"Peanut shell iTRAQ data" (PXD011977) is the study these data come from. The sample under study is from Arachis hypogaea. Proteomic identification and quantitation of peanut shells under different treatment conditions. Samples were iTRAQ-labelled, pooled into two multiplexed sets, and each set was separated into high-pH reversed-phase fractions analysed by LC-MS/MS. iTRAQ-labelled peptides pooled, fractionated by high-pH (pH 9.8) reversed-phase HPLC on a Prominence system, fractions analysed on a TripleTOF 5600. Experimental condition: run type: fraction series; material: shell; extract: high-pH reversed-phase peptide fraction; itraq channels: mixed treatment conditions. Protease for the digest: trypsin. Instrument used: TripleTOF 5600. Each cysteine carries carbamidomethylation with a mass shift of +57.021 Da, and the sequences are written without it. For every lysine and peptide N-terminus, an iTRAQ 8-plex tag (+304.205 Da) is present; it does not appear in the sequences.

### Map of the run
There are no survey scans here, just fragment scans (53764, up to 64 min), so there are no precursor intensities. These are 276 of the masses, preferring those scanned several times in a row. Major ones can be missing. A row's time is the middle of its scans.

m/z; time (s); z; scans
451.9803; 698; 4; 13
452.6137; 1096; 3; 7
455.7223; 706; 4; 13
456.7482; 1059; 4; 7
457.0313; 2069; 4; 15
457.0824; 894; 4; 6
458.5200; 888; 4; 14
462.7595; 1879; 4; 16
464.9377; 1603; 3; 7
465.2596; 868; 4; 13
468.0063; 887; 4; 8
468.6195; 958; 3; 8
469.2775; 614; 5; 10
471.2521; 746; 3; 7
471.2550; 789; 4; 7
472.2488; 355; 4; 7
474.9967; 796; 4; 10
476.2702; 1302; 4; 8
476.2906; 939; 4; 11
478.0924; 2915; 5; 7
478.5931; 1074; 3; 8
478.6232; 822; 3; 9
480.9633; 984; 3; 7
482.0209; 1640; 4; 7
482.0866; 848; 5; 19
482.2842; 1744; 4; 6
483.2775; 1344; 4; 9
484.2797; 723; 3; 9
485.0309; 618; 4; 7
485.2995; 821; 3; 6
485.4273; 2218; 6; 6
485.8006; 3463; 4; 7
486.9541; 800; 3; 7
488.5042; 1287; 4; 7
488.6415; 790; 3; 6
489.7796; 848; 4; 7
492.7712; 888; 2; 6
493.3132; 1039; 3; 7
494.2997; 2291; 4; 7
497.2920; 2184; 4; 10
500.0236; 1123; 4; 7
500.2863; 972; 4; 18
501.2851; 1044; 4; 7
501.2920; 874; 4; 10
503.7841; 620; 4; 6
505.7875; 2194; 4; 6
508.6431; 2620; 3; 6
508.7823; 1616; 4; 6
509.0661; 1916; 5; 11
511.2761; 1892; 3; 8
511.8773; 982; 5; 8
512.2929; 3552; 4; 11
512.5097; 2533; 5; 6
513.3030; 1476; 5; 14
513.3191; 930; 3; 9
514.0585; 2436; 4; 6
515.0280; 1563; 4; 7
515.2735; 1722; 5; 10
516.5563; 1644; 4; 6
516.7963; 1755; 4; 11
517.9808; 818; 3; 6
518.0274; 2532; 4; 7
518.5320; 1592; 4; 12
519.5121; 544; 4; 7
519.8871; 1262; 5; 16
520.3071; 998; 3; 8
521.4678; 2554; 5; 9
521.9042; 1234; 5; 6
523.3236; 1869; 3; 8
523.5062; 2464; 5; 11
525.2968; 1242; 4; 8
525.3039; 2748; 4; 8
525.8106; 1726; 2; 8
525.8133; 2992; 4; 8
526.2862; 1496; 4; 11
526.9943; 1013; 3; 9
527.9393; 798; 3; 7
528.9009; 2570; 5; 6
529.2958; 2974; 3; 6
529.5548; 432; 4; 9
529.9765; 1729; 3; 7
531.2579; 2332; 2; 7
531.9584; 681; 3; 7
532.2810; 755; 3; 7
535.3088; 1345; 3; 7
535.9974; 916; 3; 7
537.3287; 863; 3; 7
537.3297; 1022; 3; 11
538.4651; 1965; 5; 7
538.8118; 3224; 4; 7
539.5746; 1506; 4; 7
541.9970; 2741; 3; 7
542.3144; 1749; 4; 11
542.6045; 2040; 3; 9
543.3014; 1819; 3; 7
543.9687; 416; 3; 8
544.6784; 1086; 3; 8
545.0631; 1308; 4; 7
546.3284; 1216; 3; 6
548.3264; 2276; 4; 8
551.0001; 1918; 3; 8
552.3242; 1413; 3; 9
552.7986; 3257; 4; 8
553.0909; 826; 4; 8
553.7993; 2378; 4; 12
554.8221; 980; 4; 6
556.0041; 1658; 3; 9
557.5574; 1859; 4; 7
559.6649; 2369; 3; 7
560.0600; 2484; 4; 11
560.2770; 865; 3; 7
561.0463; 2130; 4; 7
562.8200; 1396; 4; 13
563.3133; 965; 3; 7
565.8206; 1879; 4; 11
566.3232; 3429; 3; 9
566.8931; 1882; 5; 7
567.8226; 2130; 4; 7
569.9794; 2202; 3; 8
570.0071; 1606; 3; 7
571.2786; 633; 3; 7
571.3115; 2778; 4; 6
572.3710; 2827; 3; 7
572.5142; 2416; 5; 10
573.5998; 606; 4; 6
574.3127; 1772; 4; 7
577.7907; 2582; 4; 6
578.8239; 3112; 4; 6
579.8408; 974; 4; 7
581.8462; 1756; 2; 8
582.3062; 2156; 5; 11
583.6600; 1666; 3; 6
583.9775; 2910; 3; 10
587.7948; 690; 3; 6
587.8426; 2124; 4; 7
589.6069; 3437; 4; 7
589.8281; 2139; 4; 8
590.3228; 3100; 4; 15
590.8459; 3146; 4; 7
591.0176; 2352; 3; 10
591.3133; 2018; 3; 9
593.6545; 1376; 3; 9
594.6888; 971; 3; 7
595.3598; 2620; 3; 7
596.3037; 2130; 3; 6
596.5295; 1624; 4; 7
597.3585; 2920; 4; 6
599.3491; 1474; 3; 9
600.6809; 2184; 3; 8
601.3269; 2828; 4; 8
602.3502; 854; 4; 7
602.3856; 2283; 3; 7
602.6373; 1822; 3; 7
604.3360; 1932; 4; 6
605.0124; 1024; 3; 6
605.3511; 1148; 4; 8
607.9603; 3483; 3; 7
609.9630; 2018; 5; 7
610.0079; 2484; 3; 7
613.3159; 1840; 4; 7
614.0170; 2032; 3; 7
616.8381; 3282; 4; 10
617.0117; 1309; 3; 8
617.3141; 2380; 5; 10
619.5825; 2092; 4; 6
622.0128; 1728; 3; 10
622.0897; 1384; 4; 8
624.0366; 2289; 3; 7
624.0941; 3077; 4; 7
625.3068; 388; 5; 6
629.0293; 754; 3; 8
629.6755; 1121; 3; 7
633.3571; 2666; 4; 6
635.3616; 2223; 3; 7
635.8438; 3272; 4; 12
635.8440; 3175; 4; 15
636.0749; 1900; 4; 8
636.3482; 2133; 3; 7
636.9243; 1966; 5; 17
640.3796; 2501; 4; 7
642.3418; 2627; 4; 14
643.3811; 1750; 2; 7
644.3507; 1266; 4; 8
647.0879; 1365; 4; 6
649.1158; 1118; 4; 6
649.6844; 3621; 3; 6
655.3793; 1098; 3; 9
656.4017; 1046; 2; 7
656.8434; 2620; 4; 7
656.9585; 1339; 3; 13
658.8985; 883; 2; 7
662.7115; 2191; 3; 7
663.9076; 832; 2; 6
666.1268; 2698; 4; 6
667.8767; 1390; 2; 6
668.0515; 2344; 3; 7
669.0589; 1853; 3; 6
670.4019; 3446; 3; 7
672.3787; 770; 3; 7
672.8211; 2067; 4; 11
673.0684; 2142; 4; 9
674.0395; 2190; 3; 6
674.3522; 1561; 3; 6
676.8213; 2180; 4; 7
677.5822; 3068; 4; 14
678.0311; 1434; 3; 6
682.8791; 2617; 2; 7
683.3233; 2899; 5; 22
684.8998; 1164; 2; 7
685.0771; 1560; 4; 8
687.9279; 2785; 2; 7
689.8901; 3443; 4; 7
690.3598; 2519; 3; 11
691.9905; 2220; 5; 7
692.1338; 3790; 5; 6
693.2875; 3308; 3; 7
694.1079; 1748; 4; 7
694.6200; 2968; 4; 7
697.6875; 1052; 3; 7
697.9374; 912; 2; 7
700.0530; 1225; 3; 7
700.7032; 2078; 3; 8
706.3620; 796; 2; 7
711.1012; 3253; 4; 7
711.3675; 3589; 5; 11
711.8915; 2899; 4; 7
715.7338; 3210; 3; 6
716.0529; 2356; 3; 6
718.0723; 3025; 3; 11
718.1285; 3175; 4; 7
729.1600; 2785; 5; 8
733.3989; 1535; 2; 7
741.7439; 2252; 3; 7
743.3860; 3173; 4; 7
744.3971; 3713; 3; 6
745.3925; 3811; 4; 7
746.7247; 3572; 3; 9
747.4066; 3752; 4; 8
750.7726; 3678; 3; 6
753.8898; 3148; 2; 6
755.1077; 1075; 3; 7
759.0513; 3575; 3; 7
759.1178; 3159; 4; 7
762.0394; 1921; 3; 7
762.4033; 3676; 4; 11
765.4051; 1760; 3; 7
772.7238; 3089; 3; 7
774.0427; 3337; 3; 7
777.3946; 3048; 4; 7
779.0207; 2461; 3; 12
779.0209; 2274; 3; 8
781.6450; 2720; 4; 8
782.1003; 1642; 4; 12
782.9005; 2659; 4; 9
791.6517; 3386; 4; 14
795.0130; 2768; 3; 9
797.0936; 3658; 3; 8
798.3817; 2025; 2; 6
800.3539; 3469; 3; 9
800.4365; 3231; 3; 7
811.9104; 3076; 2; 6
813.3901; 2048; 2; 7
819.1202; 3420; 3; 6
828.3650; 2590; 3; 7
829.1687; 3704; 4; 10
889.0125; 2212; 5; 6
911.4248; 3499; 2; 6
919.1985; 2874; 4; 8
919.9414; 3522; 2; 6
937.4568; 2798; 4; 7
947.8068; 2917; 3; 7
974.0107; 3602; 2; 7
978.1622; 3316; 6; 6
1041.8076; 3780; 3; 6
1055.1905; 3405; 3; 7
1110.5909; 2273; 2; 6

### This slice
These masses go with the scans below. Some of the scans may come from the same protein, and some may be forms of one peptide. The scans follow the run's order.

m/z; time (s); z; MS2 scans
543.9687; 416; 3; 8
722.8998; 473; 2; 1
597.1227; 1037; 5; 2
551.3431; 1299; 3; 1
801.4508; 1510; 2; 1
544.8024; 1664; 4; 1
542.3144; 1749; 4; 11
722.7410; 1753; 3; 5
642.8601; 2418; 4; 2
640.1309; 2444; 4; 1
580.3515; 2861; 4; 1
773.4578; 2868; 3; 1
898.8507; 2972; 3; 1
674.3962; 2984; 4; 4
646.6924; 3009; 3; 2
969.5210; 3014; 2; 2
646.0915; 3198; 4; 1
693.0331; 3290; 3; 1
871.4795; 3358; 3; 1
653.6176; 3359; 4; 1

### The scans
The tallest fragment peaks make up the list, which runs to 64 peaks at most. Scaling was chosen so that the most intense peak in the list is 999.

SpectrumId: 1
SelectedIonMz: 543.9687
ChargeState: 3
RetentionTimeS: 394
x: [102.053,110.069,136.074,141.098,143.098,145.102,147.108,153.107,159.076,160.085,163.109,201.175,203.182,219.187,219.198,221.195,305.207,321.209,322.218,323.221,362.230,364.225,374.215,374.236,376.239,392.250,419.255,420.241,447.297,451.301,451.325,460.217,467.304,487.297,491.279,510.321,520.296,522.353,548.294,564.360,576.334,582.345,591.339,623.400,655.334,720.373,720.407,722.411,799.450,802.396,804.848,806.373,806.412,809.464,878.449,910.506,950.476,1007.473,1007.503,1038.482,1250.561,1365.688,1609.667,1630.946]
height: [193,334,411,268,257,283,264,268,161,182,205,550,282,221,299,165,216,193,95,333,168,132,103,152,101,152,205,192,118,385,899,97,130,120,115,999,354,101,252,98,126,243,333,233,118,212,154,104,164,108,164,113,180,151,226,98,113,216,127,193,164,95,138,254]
Assignment: unassigned

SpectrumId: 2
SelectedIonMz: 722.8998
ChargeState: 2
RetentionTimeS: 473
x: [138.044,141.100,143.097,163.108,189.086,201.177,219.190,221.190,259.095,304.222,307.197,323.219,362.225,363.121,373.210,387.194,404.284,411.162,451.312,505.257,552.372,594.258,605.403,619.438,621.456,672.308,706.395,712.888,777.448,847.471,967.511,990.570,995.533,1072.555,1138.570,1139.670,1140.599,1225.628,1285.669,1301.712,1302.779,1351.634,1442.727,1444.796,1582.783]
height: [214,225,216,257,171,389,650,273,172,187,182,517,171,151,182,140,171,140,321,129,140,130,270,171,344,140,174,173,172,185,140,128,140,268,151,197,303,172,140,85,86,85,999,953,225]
Assignment: unassigned

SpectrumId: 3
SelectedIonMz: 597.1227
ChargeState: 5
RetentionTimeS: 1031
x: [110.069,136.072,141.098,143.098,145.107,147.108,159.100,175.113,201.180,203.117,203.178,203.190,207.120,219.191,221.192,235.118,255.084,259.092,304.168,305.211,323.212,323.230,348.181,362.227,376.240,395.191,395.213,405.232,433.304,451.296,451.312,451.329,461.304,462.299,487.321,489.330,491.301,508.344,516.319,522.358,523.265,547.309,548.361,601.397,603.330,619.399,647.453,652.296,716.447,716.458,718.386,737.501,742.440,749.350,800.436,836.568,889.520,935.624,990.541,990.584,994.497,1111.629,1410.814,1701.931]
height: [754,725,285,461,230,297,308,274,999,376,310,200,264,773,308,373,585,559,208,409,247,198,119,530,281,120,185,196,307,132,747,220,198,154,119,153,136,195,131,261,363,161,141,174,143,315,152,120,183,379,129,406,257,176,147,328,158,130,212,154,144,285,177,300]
Assignment: KVVSESDGYQPHLIAPEQGYR
Assignment confidence: 90%
Alternatives: none close
Protein: Dynamin-related protein 1E (Ahy_A06g029976, A0A445CUQ5)
Explained peaks:
m/z 523.265: y4+
m/z 652.296: y5+
m/z 749.350: y6+
m/z 395.213: y10+++
m/z 737.501: b1+
m/z 836.568: b2+
m/z 1410.814: b8+
m/z 1701.931: b10+
m/z 110.069: immonium H
m/z 305.211: cleaved tag

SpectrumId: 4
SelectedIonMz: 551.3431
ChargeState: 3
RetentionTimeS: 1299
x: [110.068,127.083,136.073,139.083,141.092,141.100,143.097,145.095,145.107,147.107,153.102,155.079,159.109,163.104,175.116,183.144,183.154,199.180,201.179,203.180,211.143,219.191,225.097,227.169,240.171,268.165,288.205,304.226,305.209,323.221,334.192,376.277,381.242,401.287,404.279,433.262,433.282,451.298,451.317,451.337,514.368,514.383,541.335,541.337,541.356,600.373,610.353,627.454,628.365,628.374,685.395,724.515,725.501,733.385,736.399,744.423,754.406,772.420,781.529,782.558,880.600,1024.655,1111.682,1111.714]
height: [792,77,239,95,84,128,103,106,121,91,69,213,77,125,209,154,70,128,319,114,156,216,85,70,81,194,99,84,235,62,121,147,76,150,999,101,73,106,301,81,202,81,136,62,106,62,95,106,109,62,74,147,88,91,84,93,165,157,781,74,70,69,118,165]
Assignment: VHSGSVGPIIIIR
Assignment confidence: 99%
Alternatives: none close
Protein: C2H2-type domain-containing protein (Ahy_B08g090203, A0A444XZR6)
Explained peaks:
m/z 175.116: y1+
m/z 288.205: y2+
m/z 401.287: y3+
m/z 514.368: y4+
m/z 627.454: y5+
m/z 724.515: y6+
m/z 781.529: y7+
m/z 880.600: y8+
m/z 1024.655: y10+
m/z 1111.682: y11+
m/z 404.279: b1+
m/z 541.337: b2+
m/z 628.374: b3+
m/z 685.395: b4+
m/z 772.420: b5+
m/z 610.353: b3-H2O+
m/z 334.192: b4-H2O++
m/z 754.406: b5-H2O+
m/z 600.373: a3+
m/z 268.165: GPI internal

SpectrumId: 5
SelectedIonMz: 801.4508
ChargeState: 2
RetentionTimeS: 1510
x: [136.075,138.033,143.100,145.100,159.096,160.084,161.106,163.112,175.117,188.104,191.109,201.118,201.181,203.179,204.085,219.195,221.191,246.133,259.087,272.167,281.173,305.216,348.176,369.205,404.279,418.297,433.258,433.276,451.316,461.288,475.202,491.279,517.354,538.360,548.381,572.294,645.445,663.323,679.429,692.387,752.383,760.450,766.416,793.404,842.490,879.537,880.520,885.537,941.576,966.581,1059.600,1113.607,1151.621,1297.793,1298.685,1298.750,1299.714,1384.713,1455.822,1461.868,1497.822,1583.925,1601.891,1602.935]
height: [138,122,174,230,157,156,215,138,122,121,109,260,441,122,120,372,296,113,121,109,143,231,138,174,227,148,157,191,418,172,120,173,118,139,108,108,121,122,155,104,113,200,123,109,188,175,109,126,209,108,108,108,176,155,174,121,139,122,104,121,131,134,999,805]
Assignment: QVIDYLDK
Assignment confidence: 65%
Alternatives: something else - 35%
Protein: Translation initiation factor eIF2B subunit epsilon (Ahy_A06g027457, A0A445CNQ1), if the peptide is right
Explained peaks:
m/z 451.316: y1+
m/z 679.429: y3+
m/z 842.490: y4+
m/z 760.450: b4+
m/z 1151.621: b7+
m/z 136.075: immonium Y

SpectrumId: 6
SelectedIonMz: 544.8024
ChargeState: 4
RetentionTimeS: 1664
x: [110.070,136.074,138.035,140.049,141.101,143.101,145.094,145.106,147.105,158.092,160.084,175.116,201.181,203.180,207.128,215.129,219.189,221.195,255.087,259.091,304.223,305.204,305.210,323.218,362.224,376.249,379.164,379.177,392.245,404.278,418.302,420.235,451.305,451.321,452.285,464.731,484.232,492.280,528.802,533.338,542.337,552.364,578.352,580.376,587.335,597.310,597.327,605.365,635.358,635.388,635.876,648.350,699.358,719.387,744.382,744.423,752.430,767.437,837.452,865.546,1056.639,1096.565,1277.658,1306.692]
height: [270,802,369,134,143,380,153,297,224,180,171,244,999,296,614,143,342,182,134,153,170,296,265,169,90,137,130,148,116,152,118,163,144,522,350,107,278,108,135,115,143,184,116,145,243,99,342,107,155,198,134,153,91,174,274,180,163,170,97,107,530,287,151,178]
Assignment: AGHPM[Oxidation]GGPAPIIAVPPAFR
Assignment confidence: 90%
Alternatives: none close
Protein: C2H2-type domain-containing protein (Ahy_B08g090203, A0A444XZR6)
Explained peaks:
m/z 175.116: y1+
m/z 587.335: y5+
m/z 376.249: b1+
m/z 464.731: b7++
m/z 1096.565: b9+
m/z 597.310: b10++
m/z 1306.692: b11+
m/z 158.092: y1-NH3+
m/z 542.337: a3+
m/z 110.070: immonium H

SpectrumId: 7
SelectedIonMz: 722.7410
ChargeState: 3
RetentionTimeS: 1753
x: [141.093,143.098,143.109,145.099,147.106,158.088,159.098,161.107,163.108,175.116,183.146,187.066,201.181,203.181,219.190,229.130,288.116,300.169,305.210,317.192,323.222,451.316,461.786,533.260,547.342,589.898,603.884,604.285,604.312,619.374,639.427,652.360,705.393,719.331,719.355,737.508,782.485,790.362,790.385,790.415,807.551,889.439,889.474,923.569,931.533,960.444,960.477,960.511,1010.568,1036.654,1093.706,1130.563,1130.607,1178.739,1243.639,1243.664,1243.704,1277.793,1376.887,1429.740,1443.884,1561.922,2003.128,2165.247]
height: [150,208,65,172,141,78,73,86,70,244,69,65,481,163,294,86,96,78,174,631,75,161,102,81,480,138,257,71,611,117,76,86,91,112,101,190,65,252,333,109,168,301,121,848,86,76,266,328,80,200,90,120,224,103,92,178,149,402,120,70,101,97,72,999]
Assignment: KADIGIAVADATDAAR
Assignment confidence: 99%
Alternatives: none close
Protein: Plasma membrane ATPase (Ahy_A04g020463, A0A445DHT1)
Explained peaks:
m/z 175.116: y1+
m/z 317.192: y3+
m/z 159.098: y3++
m/z 533.260: y5+
m/z 604.312: y6+
m/z 719.331: y7+
m/z 790.362: y8+
m/z 889.439: y9+
m/z 960.477: y10+
m/z 1130.563: y12+
m/z 1243.664: y13+
m/z 1429.740: y15+
m/z 737.508: b1+
m/z 923.569: b3+
m/z 1036.654: b4+
m/z 547.342: b5++
m/z 603.884: b6++
m/z 1277.793: b7+
m/z 1376.887: b8+
m/z 229.130: y2-NH3+
m/z 300.169: y3-NH3+
m/z 288.116: DAT internal
m/z 305.210: cleaved tag

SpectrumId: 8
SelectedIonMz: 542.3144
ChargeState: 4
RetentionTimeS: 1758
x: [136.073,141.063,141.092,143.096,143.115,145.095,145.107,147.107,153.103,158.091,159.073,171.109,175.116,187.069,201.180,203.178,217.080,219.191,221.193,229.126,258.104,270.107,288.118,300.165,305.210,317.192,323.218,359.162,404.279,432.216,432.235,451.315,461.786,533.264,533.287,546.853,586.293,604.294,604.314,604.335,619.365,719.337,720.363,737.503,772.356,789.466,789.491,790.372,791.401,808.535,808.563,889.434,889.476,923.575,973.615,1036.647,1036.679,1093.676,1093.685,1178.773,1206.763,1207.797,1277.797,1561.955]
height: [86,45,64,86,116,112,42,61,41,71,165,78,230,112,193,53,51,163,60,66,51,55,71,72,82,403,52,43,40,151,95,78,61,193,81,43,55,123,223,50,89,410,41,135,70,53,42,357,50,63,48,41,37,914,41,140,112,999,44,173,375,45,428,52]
Same neutral mass as scan 7, at another charge and at about the same time. Shared peaks include that scan's b7+, y1+, y3+, y5+, y6+, y7+, y8+ and y9+.
Assignment: KADIGIAVADATDAAR
Assignment confidence: 99%
Alternatives: none close
Protein: Plasma membrane ATPase (Ahy_A04g020463, A0A445DHT1)
Explained peaks:
m/z 175.116: y1+
m/z 317.192: y3+
m/z 432.216: y4+
m/z 533.264: y5+
m/z 604.314: y6+
m/z 719.337: y7+
m/z 790.372: y8+
m/z 889.434: y9+
m/z 737.503: b1+
m/z 808.563: b2+
m/z 923.575: b3+
m/z 1036.647: b4+
m/z 1093.685: b5+
m/z 1206.763: b6+
m/z 1277.797: b7+
m/z 158.091: y1-NH3+
m/z 229.126: y2-NH3+
m/z 300.165: y3-NH3+
m/z 586.293: y6-H2O+
m/z 772.356: y8-H2O+
m/z 1178.773: a6+
m/z 187.069: AD internal
m/z 217.080: TD internal
m/z 270.107: DAT-H2O internal
m/z 288.118: DAT internal
m/z 305.210: cleaved tag

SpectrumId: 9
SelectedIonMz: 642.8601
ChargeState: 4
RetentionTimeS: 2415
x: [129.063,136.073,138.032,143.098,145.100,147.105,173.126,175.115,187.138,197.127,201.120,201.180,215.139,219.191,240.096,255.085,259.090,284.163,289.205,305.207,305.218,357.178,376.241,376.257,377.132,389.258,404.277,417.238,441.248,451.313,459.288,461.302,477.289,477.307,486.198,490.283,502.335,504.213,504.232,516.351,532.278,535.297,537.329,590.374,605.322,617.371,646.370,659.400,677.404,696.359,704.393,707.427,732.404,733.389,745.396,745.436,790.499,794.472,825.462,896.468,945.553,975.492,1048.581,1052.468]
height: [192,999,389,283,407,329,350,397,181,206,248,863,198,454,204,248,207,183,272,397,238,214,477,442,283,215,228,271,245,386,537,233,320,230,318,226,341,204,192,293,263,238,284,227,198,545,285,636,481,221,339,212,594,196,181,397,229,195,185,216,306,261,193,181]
Assignment: ATISLEEIKNETVDLER
Assignment confidence: 99%
Alternatives: none close
Protein: Plasma membrane ATPase (Ahy_A04g020463, A0A445DHT1)
Explained peaks:
m/z 417.238: y3+
m/z 532.278: y4+
m/z 975.492: y8+
m/z 704.393: y9++
m/z 825.462: y11++
m/z 376.257: b1+
m/z 477.289: b2+
m/z 590.374: b3+
m/z 677.404: b4+
m/z 790.499: b5+
m/z 1048.581: b7+
m/z 459.288: b2-H2O+
m/z 659.400: b4-H2O+

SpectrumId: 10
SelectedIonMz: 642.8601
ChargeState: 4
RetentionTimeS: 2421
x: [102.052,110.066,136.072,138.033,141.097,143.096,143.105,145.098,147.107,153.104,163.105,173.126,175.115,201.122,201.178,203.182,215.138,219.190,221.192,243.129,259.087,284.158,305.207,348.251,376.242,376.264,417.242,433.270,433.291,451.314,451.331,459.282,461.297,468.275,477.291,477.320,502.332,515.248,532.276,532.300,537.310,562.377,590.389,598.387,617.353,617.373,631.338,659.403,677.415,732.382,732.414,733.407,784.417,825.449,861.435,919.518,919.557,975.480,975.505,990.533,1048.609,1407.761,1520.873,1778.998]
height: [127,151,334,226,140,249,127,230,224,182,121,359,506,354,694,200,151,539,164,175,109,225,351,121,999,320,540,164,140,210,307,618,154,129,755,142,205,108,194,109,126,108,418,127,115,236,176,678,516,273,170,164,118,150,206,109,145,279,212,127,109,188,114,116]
Same precursor as scan 9 and at about the same time. Shared peaks include scan 9's b2+, b3+, b4+, y3+, y4+, y8+ and y11++.
Assignment: ATISLEEIKNETVDLER
Assignment confidence: 99%
Alternatives: none close
Protein: Plasma membrane ATPase (Ahy_A04g020463, A0A445DHT1)
Explained peaks:
m/z 417.242: y3+
m/z 532.276: y4+
m/z 631.338: y5+
m/z 732.382: y6+
m/z 861.435: y7+
m/z 975.480: y8+
m/z 1407.761: y9+
m/z 1520.873: y10+
m/z 825.449: y11++
m/z 376.242: b1+
m/z 477.291: b2+
m/z 590.389: b3+
m/z 677.415: b4+
m/z 919.557: b6+
m/z 515.248: y4-NH3+
m/z 459.282: b2-H2O+
m/z 659.403: b4-H2O+
m/z 348.251: a1+
m/z 562.377: a3+
m/z 201.122: IS internal
m/z 215.138: TI internal

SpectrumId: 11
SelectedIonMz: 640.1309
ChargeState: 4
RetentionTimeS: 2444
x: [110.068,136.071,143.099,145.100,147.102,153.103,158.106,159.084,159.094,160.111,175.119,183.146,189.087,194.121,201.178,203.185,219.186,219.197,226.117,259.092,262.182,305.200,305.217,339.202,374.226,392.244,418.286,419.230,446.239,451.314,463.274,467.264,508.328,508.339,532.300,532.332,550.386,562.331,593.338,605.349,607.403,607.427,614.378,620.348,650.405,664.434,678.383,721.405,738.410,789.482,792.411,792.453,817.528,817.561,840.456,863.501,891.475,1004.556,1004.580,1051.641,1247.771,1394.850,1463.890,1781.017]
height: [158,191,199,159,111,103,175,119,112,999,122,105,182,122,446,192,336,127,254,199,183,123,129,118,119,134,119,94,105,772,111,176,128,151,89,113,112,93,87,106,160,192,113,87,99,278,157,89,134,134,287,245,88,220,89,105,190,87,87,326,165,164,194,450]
Assignment: WKQPVFSALDLGGVK
Assignment confidence: 99%
Alternatives: none close
Protein: phenylalanine--tRNA ligase (Ahy_A04g018428, A0A444ZLT3)
Explained peaks:
m/z 451.314: y1+
m/z 550.386: y2+
m/z 607.403: y3+
m/z 664.434: y4+
m/z 1051.641: b3+
m/z 1247.771: b5+
m/z 1394.850: b6+
m/z 1781.017: b10+
m/z 1004.580: b13++
m/z 1463.890: b7-H2O+
m/z 419.230: FSAL internal
m/z 159.094: immonium W

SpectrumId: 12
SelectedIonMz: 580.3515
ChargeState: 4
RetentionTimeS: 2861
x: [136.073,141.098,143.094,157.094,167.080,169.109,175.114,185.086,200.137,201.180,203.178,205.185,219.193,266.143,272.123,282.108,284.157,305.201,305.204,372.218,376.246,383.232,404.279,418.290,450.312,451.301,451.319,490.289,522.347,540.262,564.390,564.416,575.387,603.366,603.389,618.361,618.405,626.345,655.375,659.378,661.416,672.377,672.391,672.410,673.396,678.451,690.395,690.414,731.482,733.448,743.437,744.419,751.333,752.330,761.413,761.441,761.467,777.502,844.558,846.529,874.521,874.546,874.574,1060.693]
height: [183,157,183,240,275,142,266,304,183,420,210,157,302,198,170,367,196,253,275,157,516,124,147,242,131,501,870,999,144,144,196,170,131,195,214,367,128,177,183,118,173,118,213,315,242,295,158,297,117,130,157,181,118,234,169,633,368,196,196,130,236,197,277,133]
Assignment: ANLSALLGVDPSVVNIK
Assignment confidence: 99%
Alternatives: none close
Protein: 2-C-methyl-D-erythritol 2,4-cyclodiphosphate synthase (Ahy_B05g078920, A0A444Z8G1)
Explained peaks:
m/z 451.319: y1+
m/z 564.390: y2+
m/z 678.451: y3+
m/z 777.502: y4+
m/z 376.246: b1+
m/z 490.289: b2+
m/z 603.366: b3+
m/z 690.414: b4+
m/z 761.441: b5+
m/z 874.521: b6+
m/z 661.416: y3-NH3+
m/z 672.391: b4-H2O+
m/z 743.437: b5-H2O+
m/z 744.419: b5-NH3+
m/z 575.387: a3+
m/z 733.448: a5+
m/z 846.529: a6+
m/z 272.123: GVD internal
m/z 284.157: PSV internal

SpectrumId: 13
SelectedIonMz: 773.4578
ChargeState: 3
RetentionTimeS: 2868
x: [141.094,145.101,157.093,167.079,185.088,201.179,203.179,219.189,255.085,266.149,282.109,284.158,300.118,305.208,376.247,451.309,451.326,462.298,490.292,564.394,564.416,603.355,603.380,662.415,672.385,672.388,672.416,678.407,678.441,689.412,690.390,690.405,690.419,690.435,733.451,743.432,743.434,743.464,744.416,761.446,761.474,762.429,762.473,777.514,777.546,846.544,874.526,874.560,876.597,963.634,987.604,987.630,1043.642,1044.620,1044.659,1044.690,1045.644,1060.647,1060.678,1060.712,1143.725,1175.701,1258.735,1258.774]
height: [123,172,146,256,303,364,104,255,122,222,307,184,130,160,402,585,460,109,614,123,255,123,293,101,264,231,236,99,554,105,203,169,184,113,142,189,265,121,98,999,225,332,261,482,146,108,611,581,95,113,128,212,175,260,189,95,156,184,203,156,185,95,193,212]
Same neutral mass as scan 12, at another charge and at about the same time. Shared peaks include that scan's b3+, b4+, b5+, b6+, y1+, y2+, y3+ and y4+.
Assignment: ANLSALLGVDPSVVNIK
Assignment confidence: 99%
Alternatives: none close
Protein: 2-C-methyl-D-erythritol 2,4-cyclodiphosphate synthase (Ahy_B05g078920, A0A444Z8G1)
Explained peaks:
m/z 451.326: y1+
m/z 564.394: y2+
m/z 678.441: y3+
m/z 777.514: y4+
m/z 876.597: y5+
m/z 1060.678: y7+
m/z 1175.701: y8+
m/z 376.247: b1+
m/z 490.292: b2+
m/z 603.380: b3+
m/z 690.405: b4+
m/z 761.446: b5+
m/z 874.526: b6+
m/z 987.604: b7+
m/z 1044.620: b8+
m/z 1143.725: b9+
m/z 1258.735: b10+
m/z 1043.642: y7-NH3+
m/z 672.388: b4-H2O+
m/z 743.434: b5-H2O+
m/z 744.416: b5-NH3+
m/z 462.298: a2+
m/z 662.415: a4+
m/z 733.451: a5+
m/z 266.149: PSV-H2O internal
m/z 282.109: DPS-H2O internal
m/z 284.158: PSV internal
m/z 300.118: DPS internal

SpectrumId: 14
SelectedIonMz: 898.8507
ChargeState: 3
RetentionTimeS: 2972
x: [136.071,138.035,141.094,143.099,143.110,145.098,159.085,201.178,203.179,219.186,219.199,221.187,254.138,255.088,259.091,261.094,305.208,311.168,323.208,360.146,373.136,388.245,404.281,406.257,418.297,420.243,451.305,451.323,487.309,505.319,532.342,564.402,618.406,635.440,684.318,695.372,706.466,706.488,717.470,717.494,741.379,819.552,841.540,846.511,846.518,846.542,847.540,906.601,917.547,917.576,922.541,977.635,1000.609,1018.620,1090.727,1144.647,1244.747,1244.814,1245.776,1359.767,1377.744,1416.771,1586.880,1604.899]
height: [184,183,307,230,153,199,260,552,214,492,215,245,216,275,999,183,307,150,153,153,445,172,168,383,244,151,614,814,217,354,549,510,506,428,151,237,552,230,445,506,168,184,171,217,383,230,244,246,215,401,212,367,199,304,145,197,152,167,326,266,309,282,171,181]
Assignment: TVLVEATSGNTGIGLASIAALK
Assignment confidence: 99%
Alternatives: none close
Protein: Tryptophan synthase beta chain-like PALP domain-containing protein (Ahy_A09g044331, A0A445BJV5)
Explained peaks:
m/z 451.323: y1+
m/z 564.402: y2+
m/z 635.440: y3+
m/z 706.466: y4+
m/z 819.552: y5+
m/z 906.601: y6+
m/z 977.635: y7+
m/z 1090.727: y8+
m/z 406.257: b1+
m/z 505.319: b2+
m/z 618.406: b3+
m/z 717.470: b4+
m/z 846.518: b5+
m/z 917.547: b6+
m/z 1018.620: b7+
m/z 1377.744: b11+
m/z 1604.899: b14+
m/z 487.309: b2-H2O+
m/z 1000.609: b7-H2O+
m/z 1144.647: b9-H2O+
m/z 1359.767: b11-H2O+
m/z 1416.771: b12-H2O+
m/z 1586.880: b14-H2O+

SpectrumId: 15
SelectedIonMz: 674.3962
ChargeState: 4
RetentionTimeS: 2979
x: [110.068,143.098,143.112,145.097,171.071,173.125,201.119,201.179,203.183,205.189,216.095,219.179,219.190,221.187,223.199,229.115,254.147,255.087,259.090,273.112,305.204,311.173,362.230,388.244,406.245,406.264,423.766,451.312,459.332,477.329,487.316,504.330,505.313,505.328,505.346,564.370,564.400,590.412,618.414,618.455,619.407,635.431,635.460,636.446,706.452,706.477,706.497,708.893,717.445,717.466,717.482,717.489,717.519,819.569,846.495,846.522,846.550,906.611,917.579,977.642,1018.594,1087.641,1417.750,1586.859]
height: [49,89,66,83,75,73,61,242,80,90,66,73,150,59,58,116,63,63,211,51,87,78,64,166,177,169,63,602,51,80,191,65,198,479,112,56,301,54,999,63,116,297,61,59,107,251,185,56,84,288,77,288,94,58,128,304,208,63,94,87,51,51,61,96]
Same neutral mass as scan 14, at another charge and at about the same time. The peaks in common include scan 14's b4+, b5+, y1+, y2+, y3+, y4+, y5+ and y7+.
Assignment: TVLVEATSGNTGIGLASIAALK
Assignment confidence: 99%
Alternatives: none close
Protein: Tryptophan synthase beta chain-like PALP domain-containing protein (Ahy_A09g044331, A0A445BJV5)
Explained peaks:
m/z 451.312: y1+
m/z 564.400: y2+
m/z 635.431: y3+
m/z 706.477: y4+
m/z 819.569: y5+
m/z 977.642: y7+
m/z 406.264: b1+
m/z 505.328: b2+
m/z 618.414: b3+
m/z 717.482: b4+
m/z 846.522: b5+
m/z 917.579: b6+
m/z 1018.594: b7+
m/z 487.316: b2-H2O+
m/z 1087.641: b8-H2O+
m/z 1417.750: b12-NH3+
m/z 1586.859: b14-H2O+
m/z 477.329: a2+
m/z 590.412: a3+

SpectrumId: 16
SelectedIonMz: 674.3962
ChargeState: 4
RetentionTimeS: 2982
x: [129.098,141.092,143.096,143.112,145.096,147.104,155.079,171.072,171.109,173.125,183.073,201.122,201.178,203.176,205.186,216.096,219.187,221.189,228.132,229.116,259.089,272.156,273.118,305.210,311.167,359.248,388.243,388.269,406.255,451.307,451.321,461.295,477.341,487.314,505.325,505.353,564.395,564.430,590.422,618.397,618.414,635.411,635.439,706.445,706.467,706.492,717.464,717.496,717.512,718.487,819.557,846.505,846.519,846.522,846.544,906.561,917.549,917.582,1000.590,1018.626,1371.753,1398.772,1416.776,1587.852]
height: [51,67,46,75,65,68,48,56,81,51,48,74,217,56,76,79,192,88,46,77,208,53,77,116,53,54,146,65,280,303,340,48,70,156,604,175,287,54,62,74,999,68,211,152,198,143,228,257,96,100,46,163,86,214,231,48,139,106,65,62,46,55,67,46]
Same precursor as scan 15 and at about the same time. Shared peaks include scan 15's b2+, b3+, b5+, y1+, y2+, y3+, y4+ and y5+.
Assignment: TVLVEATSGNTGIGLASIAALK
Assignment confidence: 99%
Alternatives: none close
Protein: Tryptophan synthase beta chain-like PALP domain-containing protein (Ahy_A09g044331, A0A445BJV5)
Explained peaks:
m/z 451.321: y1+
m/z 564.395: y2+
m/z 635.439: y3+
m/z 706.467: y4+
m/z 819.557: y5+
m/z 406.255: b1+
m/z 505.325: b2+
m/z 618.414: b3+
m/z 846.522: b5+
m/z 917.549: b6+
m/z 1018.626: b7+
m/z 487.314: b2-H2O+
m/z 1000.590: b7-H2O+
m/z 1416.776: b12-H2O+
m/z 1587.852: b14-NH3+
m/z 477.341: a2+
m/z 590.422: a3+
m/z 201.122: SI internal
m/z 216.096: NT internal
m/z 228.132: GIG internal
m/z 229.116: VE internal
m/z 273.118: GNT internal
m/z 305.210: cleaved tag

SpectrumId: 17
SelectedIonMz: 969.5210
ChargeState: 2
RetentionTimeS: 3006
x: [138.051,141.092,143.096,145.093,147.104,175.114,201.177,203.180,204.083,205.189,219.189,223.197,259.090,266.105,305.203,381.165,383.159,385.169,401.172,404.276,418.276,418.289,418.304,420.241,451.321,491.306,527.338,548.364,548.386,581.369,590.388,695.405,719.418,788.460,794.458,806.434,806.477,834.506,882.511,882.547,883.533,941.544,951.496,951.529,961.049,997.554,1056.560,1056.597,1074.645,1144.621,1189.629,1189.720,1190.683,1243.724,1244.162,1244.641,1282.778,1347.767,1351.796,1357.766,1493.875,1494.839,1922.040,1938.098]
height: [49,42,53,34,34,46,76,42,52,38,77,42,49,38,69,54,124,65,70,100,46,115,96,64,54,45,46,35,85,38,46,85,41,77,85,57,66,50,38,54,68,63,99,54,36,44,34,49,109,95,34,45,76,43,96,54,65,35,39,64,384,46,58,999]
Assignment: IYNVFDNQLPAALR
Assignment confidence: 90%
Alternatives: none close
Protein: Dynamin-related protein 1E (Ahy_A06g029976, A0A445CUQ5)
Explained peaks:
m/z 527.338: y5+
m/z 882.511: y8+
m/z 997.554: y9+
m/z 1144.621: y10+
m/z 418.289: b1+
m/z 581.369: b2+
m/z 695.405: b3+
m/z 794.458: b4+
m/z 941.544: b5+
m/z 1056.560: b6+

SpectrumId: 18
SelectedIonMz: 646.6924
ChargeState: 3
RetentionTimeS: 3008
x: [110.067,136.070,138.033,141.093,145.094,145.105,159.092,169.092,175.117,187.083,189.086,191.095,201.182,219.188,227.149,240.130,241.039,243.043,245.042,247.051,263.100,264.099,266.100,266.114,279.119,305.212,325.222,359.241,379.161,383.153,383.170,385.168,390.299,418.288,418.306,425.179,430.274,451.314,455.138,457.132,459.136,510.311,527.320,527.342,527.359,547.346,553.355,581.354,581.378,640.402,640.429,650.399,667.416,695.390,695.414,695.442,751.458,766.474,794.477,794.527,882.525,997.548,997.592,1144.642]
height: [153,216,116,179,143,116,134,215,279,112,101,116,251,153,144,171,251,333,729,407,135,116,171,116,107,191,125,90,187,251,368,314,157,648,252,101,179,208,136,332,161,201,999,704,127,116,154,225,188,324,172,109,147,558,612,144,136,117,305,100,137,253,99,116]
Same neutral mass as scan 17, in a different charge state and at about the same time. Shared peaks include that scan's b3+, b4+, y8+ and y9+.
Assignment: IYNVFDNQLPAALR
Assignment confidence: 99%
Alternatives: none close
Protein: Dynamin-related protein 1E (Ahy_A06g029976, A0A445CUQ5)
Explained peaks:
m/z 175.117: y1+
m/z 359.241: y3+
m/z 430.274: y4+
m/z 527.320: y5+
m/z 640.402: y6+
m/z 882.525: y8+
m/z 997.548: y9+
m/z 581.354: b2+
m/z 695.414: b3+
m/z 794.477: b4+
m/z 510.311: y5-NH3+
m/z 751.458: y7-NH3+
m/z 390.299: a1+
m/z 553.355: a2+
m/z 667.416: a3+
m/z 766.474: a4+
m/z 305.212: cleaved tag

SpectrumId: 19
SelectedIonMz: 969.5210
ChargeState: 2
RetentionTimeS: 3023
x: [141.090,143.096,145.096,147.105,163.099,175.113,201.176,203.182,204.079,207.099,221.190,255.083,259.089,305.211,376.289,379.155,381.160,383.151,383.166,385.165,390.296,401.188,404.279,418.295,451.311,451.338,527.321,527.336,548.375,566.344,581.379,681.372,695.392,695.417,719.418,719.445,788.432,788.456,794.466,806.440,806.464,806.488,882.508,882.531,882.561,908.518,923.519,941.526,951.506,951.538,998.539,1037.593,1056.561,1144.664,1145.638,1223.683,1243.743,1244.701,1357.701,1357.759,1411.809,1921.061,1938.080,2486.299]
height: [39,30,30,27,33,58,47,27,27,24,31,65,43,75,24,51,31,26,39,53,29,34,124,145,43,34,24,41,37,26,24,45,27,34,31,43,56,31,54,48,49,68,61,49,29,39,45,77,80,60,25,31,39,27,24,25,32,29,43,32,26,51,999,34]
The same precursor as scan 17 and at about the same time. The peaks in common include scan 17's b1+, b3+, b4+, b5+, b6+, y5+ and y8+.
Assignment: IYNVFDNQLPAALR
Assignment confidence: 99%
Alternatives: none close
Protein: Dynamin-related protein 1E (Ahy_A06g029976, A0A445CUQ5)
Explained peaks:
m/z 527.336: y5+
m/z 882.508: y8+
m/z 1357.701: y12+
m/z 418.295: b1+
m/z 695.392: b3+
m/z 794.466: b4+
m/z 941.526: b5+
m/z 1056.561: b6+
m/z 923.519: b5-H2O+
m/z 390.296: a1+
m/z 305.211: cleaved tag

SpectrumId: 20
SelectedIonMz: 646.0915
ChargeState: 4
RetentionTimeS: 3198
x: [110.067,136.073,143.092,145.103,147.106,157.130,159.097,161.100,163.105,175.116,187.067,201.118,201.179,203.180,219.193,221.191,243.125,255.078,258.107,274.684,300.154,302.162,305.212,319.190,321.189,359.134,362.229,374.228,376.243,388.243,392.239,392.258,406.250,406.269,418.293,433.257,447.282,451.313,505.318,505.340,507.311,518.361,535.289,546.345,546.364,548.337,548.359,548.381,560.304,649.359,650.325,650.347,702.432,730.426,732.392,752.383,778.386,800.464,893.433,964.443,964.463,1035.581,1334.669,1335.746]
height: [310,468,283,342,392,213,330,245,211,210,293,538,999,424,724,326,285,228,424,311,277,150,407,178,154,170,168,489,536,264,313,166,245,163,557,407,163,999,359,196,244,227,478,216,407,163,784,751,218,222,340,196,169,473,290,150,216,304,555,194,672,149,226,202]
Assignment: TEN[Deamidated]QDAIDAAIVGMLADPK
Assignment confidence: 75%
Alternatives: something else - 25%
Protein: Plasma membrane ATPase (Ahy_A04g020463, A0A445DHT1), if the peptide is right
Explained peaks:
m/z 451.313: y1+
m/z 548.381: y2+
m/z 274.684: y2++
m/z 1035.581: y7+
m/z 650.325: b3+
m/z 778.386: b4+
m/z 964.443: b6+
m/z 800.464: y13-H2O++
m/z 507.311: a2+
m/z 305.212: cleaved tag

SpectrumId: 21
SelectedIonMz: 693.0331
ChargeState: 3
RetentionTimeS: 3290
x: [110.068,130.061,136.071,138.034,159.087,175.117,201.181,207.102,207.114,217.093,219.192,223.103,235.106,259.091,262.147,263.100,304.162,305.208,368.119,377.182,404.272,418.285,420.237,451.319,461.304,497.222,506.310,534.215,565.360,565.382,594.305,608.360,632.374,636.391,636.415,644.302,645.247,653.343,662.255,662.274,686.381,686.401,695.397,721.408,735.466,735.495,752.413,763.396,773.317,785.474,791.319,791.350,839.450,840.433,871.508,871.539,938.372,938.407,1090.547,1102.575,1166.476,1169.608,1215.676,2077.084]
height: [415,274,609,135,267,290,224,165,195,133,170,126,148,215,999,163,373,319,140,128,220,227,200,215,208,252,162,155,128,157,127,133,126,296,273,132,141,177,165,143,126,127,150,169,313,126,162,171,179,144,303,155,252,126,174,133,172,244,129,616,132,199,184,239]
Assignment: IFAVHDDIVSWLN[Deamidated]SR
Assignment confidence: 98%
Alternatives: none close
Protein: Serine aminopeptidase S33 domain-containing protein (Ahy_A05g022244, A0A445D078)
Explained peaks:
m/z 175.117: y1+
m/z 262.147: y2+
m/z 377.182: y3+
m/z 1090.547: y9+
m/z 418.285: b1+
m/z 565.360: b2+
m/z 636.391: b3+
m/z 735.466: b4+
m/z 1102.575: b7+
m/z 1215.676: b8+
m/z 2077.084: precursor+
m/z 368.119: HDD internal
m/z 110.068: immonium H
m/z 305.208: cleaved tag

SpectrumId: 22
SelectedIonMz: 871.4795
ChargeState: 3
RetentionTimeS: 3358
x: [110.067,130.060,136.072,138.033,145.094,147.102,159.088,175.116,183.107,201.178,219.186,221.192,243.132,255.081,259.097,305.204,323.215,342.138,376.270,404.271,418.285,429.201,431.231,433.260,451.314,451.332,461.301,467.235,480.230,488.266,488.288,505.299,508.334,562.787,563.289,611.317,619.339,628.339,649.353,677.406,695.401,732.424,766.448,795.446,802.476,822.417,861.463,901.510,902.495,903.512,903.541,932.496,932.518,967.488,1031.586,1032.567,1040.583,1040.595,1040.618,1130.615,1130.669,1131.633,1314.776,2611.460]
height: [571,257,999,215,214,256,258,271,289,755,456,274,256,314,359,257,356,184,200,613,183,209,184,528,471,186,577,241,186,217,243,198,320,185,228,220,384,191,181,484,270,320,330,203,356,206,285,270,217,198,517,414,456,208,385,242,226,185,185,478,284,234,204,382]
Assignment: QGEIEAVVIATGVHTFFGK picked at isotope +1
Assignment confidence: 99%
Alternatives: none close
Protein: Plasma membrane ATPase (Ahy_A04g020463, A0A445DHT1)
Explained peaks:
m/z 451.314: y1+
m/z 508.334: y2+
m/z 802.476: y4+
m/z 903.512: y5+
m/z 1040.583: y6+
m/z 649.353: y9++
m/z 619.339: b3+
m/z 732.424: b4+
m/z 861.463: b5+
m/z 932.496: b6+
m/z 1031.586: b7+
m/z 1130.615: b8+
m/z 1314.776: b10+
m/z 2611.460: precursor+

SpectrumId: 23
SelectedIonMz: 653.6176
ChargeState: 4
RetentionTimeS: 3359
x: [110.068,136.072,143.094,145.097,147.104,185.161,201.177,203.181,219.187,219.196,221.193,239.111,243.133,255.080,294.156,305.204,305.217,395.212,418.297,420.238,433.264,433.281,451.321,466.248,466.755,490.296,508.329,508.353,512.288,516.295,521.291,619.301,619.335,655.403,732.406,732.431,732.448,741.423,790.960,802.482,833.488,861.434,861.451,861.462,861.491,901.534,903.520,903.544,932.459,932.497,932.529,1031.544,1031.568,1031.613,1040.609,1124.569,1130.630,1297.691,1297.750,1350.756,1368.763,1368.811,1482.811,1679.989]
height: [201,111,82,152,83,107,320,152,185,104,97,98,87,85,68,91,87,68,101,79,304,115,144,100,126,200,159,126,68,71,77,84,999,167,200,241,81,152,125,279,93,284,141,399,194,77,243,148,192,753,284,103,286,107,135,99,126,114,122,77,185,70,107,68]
Assignment: QGEIEAVVIATGVHTFFGK
Assignment confidence: 99%
Alternatives: none close
Protein: Plasma membrane ATPase (Ahy_A04g020463, A0A445DHT1)
Explained peaks:
m/z 451.321: y1+
m/z 655.403: y3+
m/z 802.482: y4+
m/z 903.520: y5+
m/z 1368.763: y10+
m/z 741.423: y11++
m/z 790.960: y12++
m/z 1679.989: y13+
m/z 433.264: b1+
m/z 490.296: b2+
m/z 619.335: b3+
m/z 732.431: b4+
m/z 861.462: b5+
m/z 932.497: b6+
m/z 1031.568: b7+
m/z 1130.630: b8+
m/z 512.288: y6-NH3++
m/z 1350.756: y10-H2O+
m/z 1297.750: b10-NH3+
m/z 243.133: EI internal
m/z 294.156: GVH internal

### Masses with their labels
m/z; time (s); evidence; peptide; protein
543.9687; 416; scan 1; unknown; -
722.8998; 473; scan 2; unknown; -
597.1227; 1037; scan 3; KVVSESDGYQPHLIAPEQGYR; Dynamin-related protein 1E (A0A445CUQ5)
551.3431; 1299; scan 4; VHSGSVGPIIIIR; C2H2-type domain-containing protein (A0A444XZR6)
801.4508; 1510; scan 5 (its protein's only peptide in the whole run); QVIDYLDK (uncertain); Translation initiation factor eIF2B subunit epsilon (A0A445CNQ1), if the peptide is right (rests on one peptide)
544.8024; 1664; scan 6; AGHPM[Oxidation]GGPAPIIAVPPAFR; C2H2-type domain-containing protein (A0A444XZR6)
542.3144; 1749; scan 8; KADIGIAVADATDAAR; Plasma membrane ATPase (A0A445DHT1)
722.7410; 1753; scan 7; KADIGIAVADATDAAR; Plasma membrane ATPase (A0A445DHT1)
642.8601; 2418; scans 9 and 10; ATISLEEIKNETVDLER; Plasma membrane ATPase (A0A445DHT1)
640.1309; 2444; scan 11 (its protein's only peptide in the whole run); WKQPVFSALDLGGVK; phenylalanine--tRNA ligase (A0A444ZLT3) (rests on one peptide)
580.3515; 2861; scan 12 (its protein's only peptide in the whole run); ANLSALLGVDPSVVNIK; 2-C-methyl-D-erythritol 2,4-cyclodiphosphate synthase (A0A444Z8G1) (rests on one peptide)
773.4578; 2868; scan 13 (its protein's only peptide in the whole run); ANLSALLGVDPSVVNIK; 2-C-methyl-D-erythritol 2,4-cyclodiphosphate synthase (A0A444Z8G1) (rests on one peptide)
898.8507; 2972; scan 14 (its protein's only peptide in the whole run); TVLVEATSGNTGIGLASIAALK; Tryptophan synthase beta chain-like PALP domain-containing protein (A0A445BJV5) (rests on one peptide)
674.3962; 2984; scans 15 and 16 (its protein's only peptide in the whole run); TVLVEATSGNTGIGLASIAALK; Tryptophan synthase beta chain-like PALP domain-containing protein (A0A445BJV5) (rests on one peptide)
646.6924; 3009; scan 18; IYNVFDNQLPAALR; Dynamin-related protein 1E (A0A445CUQ5)
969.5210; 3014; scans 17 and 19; IYNVFDNQLPAALR; Dynamin-related protein 1E (A0A445CUQ5)
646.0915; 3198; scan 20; TEN[Deamidated]QDAIDAAIVGMLADPK (uncertain); Plasma membrane ATPase (A0A445DHT1), if the peptide is right
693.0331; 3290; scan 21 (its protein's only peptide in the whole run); IFAVHDDIVSWLN[Deamidated]SR; Serine aminopeptidase S33 domain-containing protein (A0A445D078) (rests on one peptide)
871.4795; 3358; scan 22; QGEIEAVVIATGVHTFFGK picked at isotope +1; Plasma membrane ATPase (A0A445DHT1)
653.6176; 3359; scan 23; QGEIEAVVIATGVHTFFGK; Plasma membrane ATPase (A0A445DHT1)

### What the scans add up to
- Scans 3, 17, 18 and 19: 2 peptides of Dynamin-related protein 1E (Ahy_A06g029976, A0A445CUQ5). These scans cover residues 365-378 and 393-413 of its 614 residues.
- Scans 4 and 6: 2 peptides of C2H2-type domain-containing protein (Ahy_B08g090203, A0A444XZR6). These scans cover residues 202-214 and 511-529 of its 556 residues.
- Scans 7, 8, 9, 10, 22 and 23: 3 peptides of Plasma membrane ATPase (Ahy_A04g020463, A0A445DHT1). These scans cover residues 6-22, 210-228 and 604-619 of its 955 residues. Scan 20 may belong here too.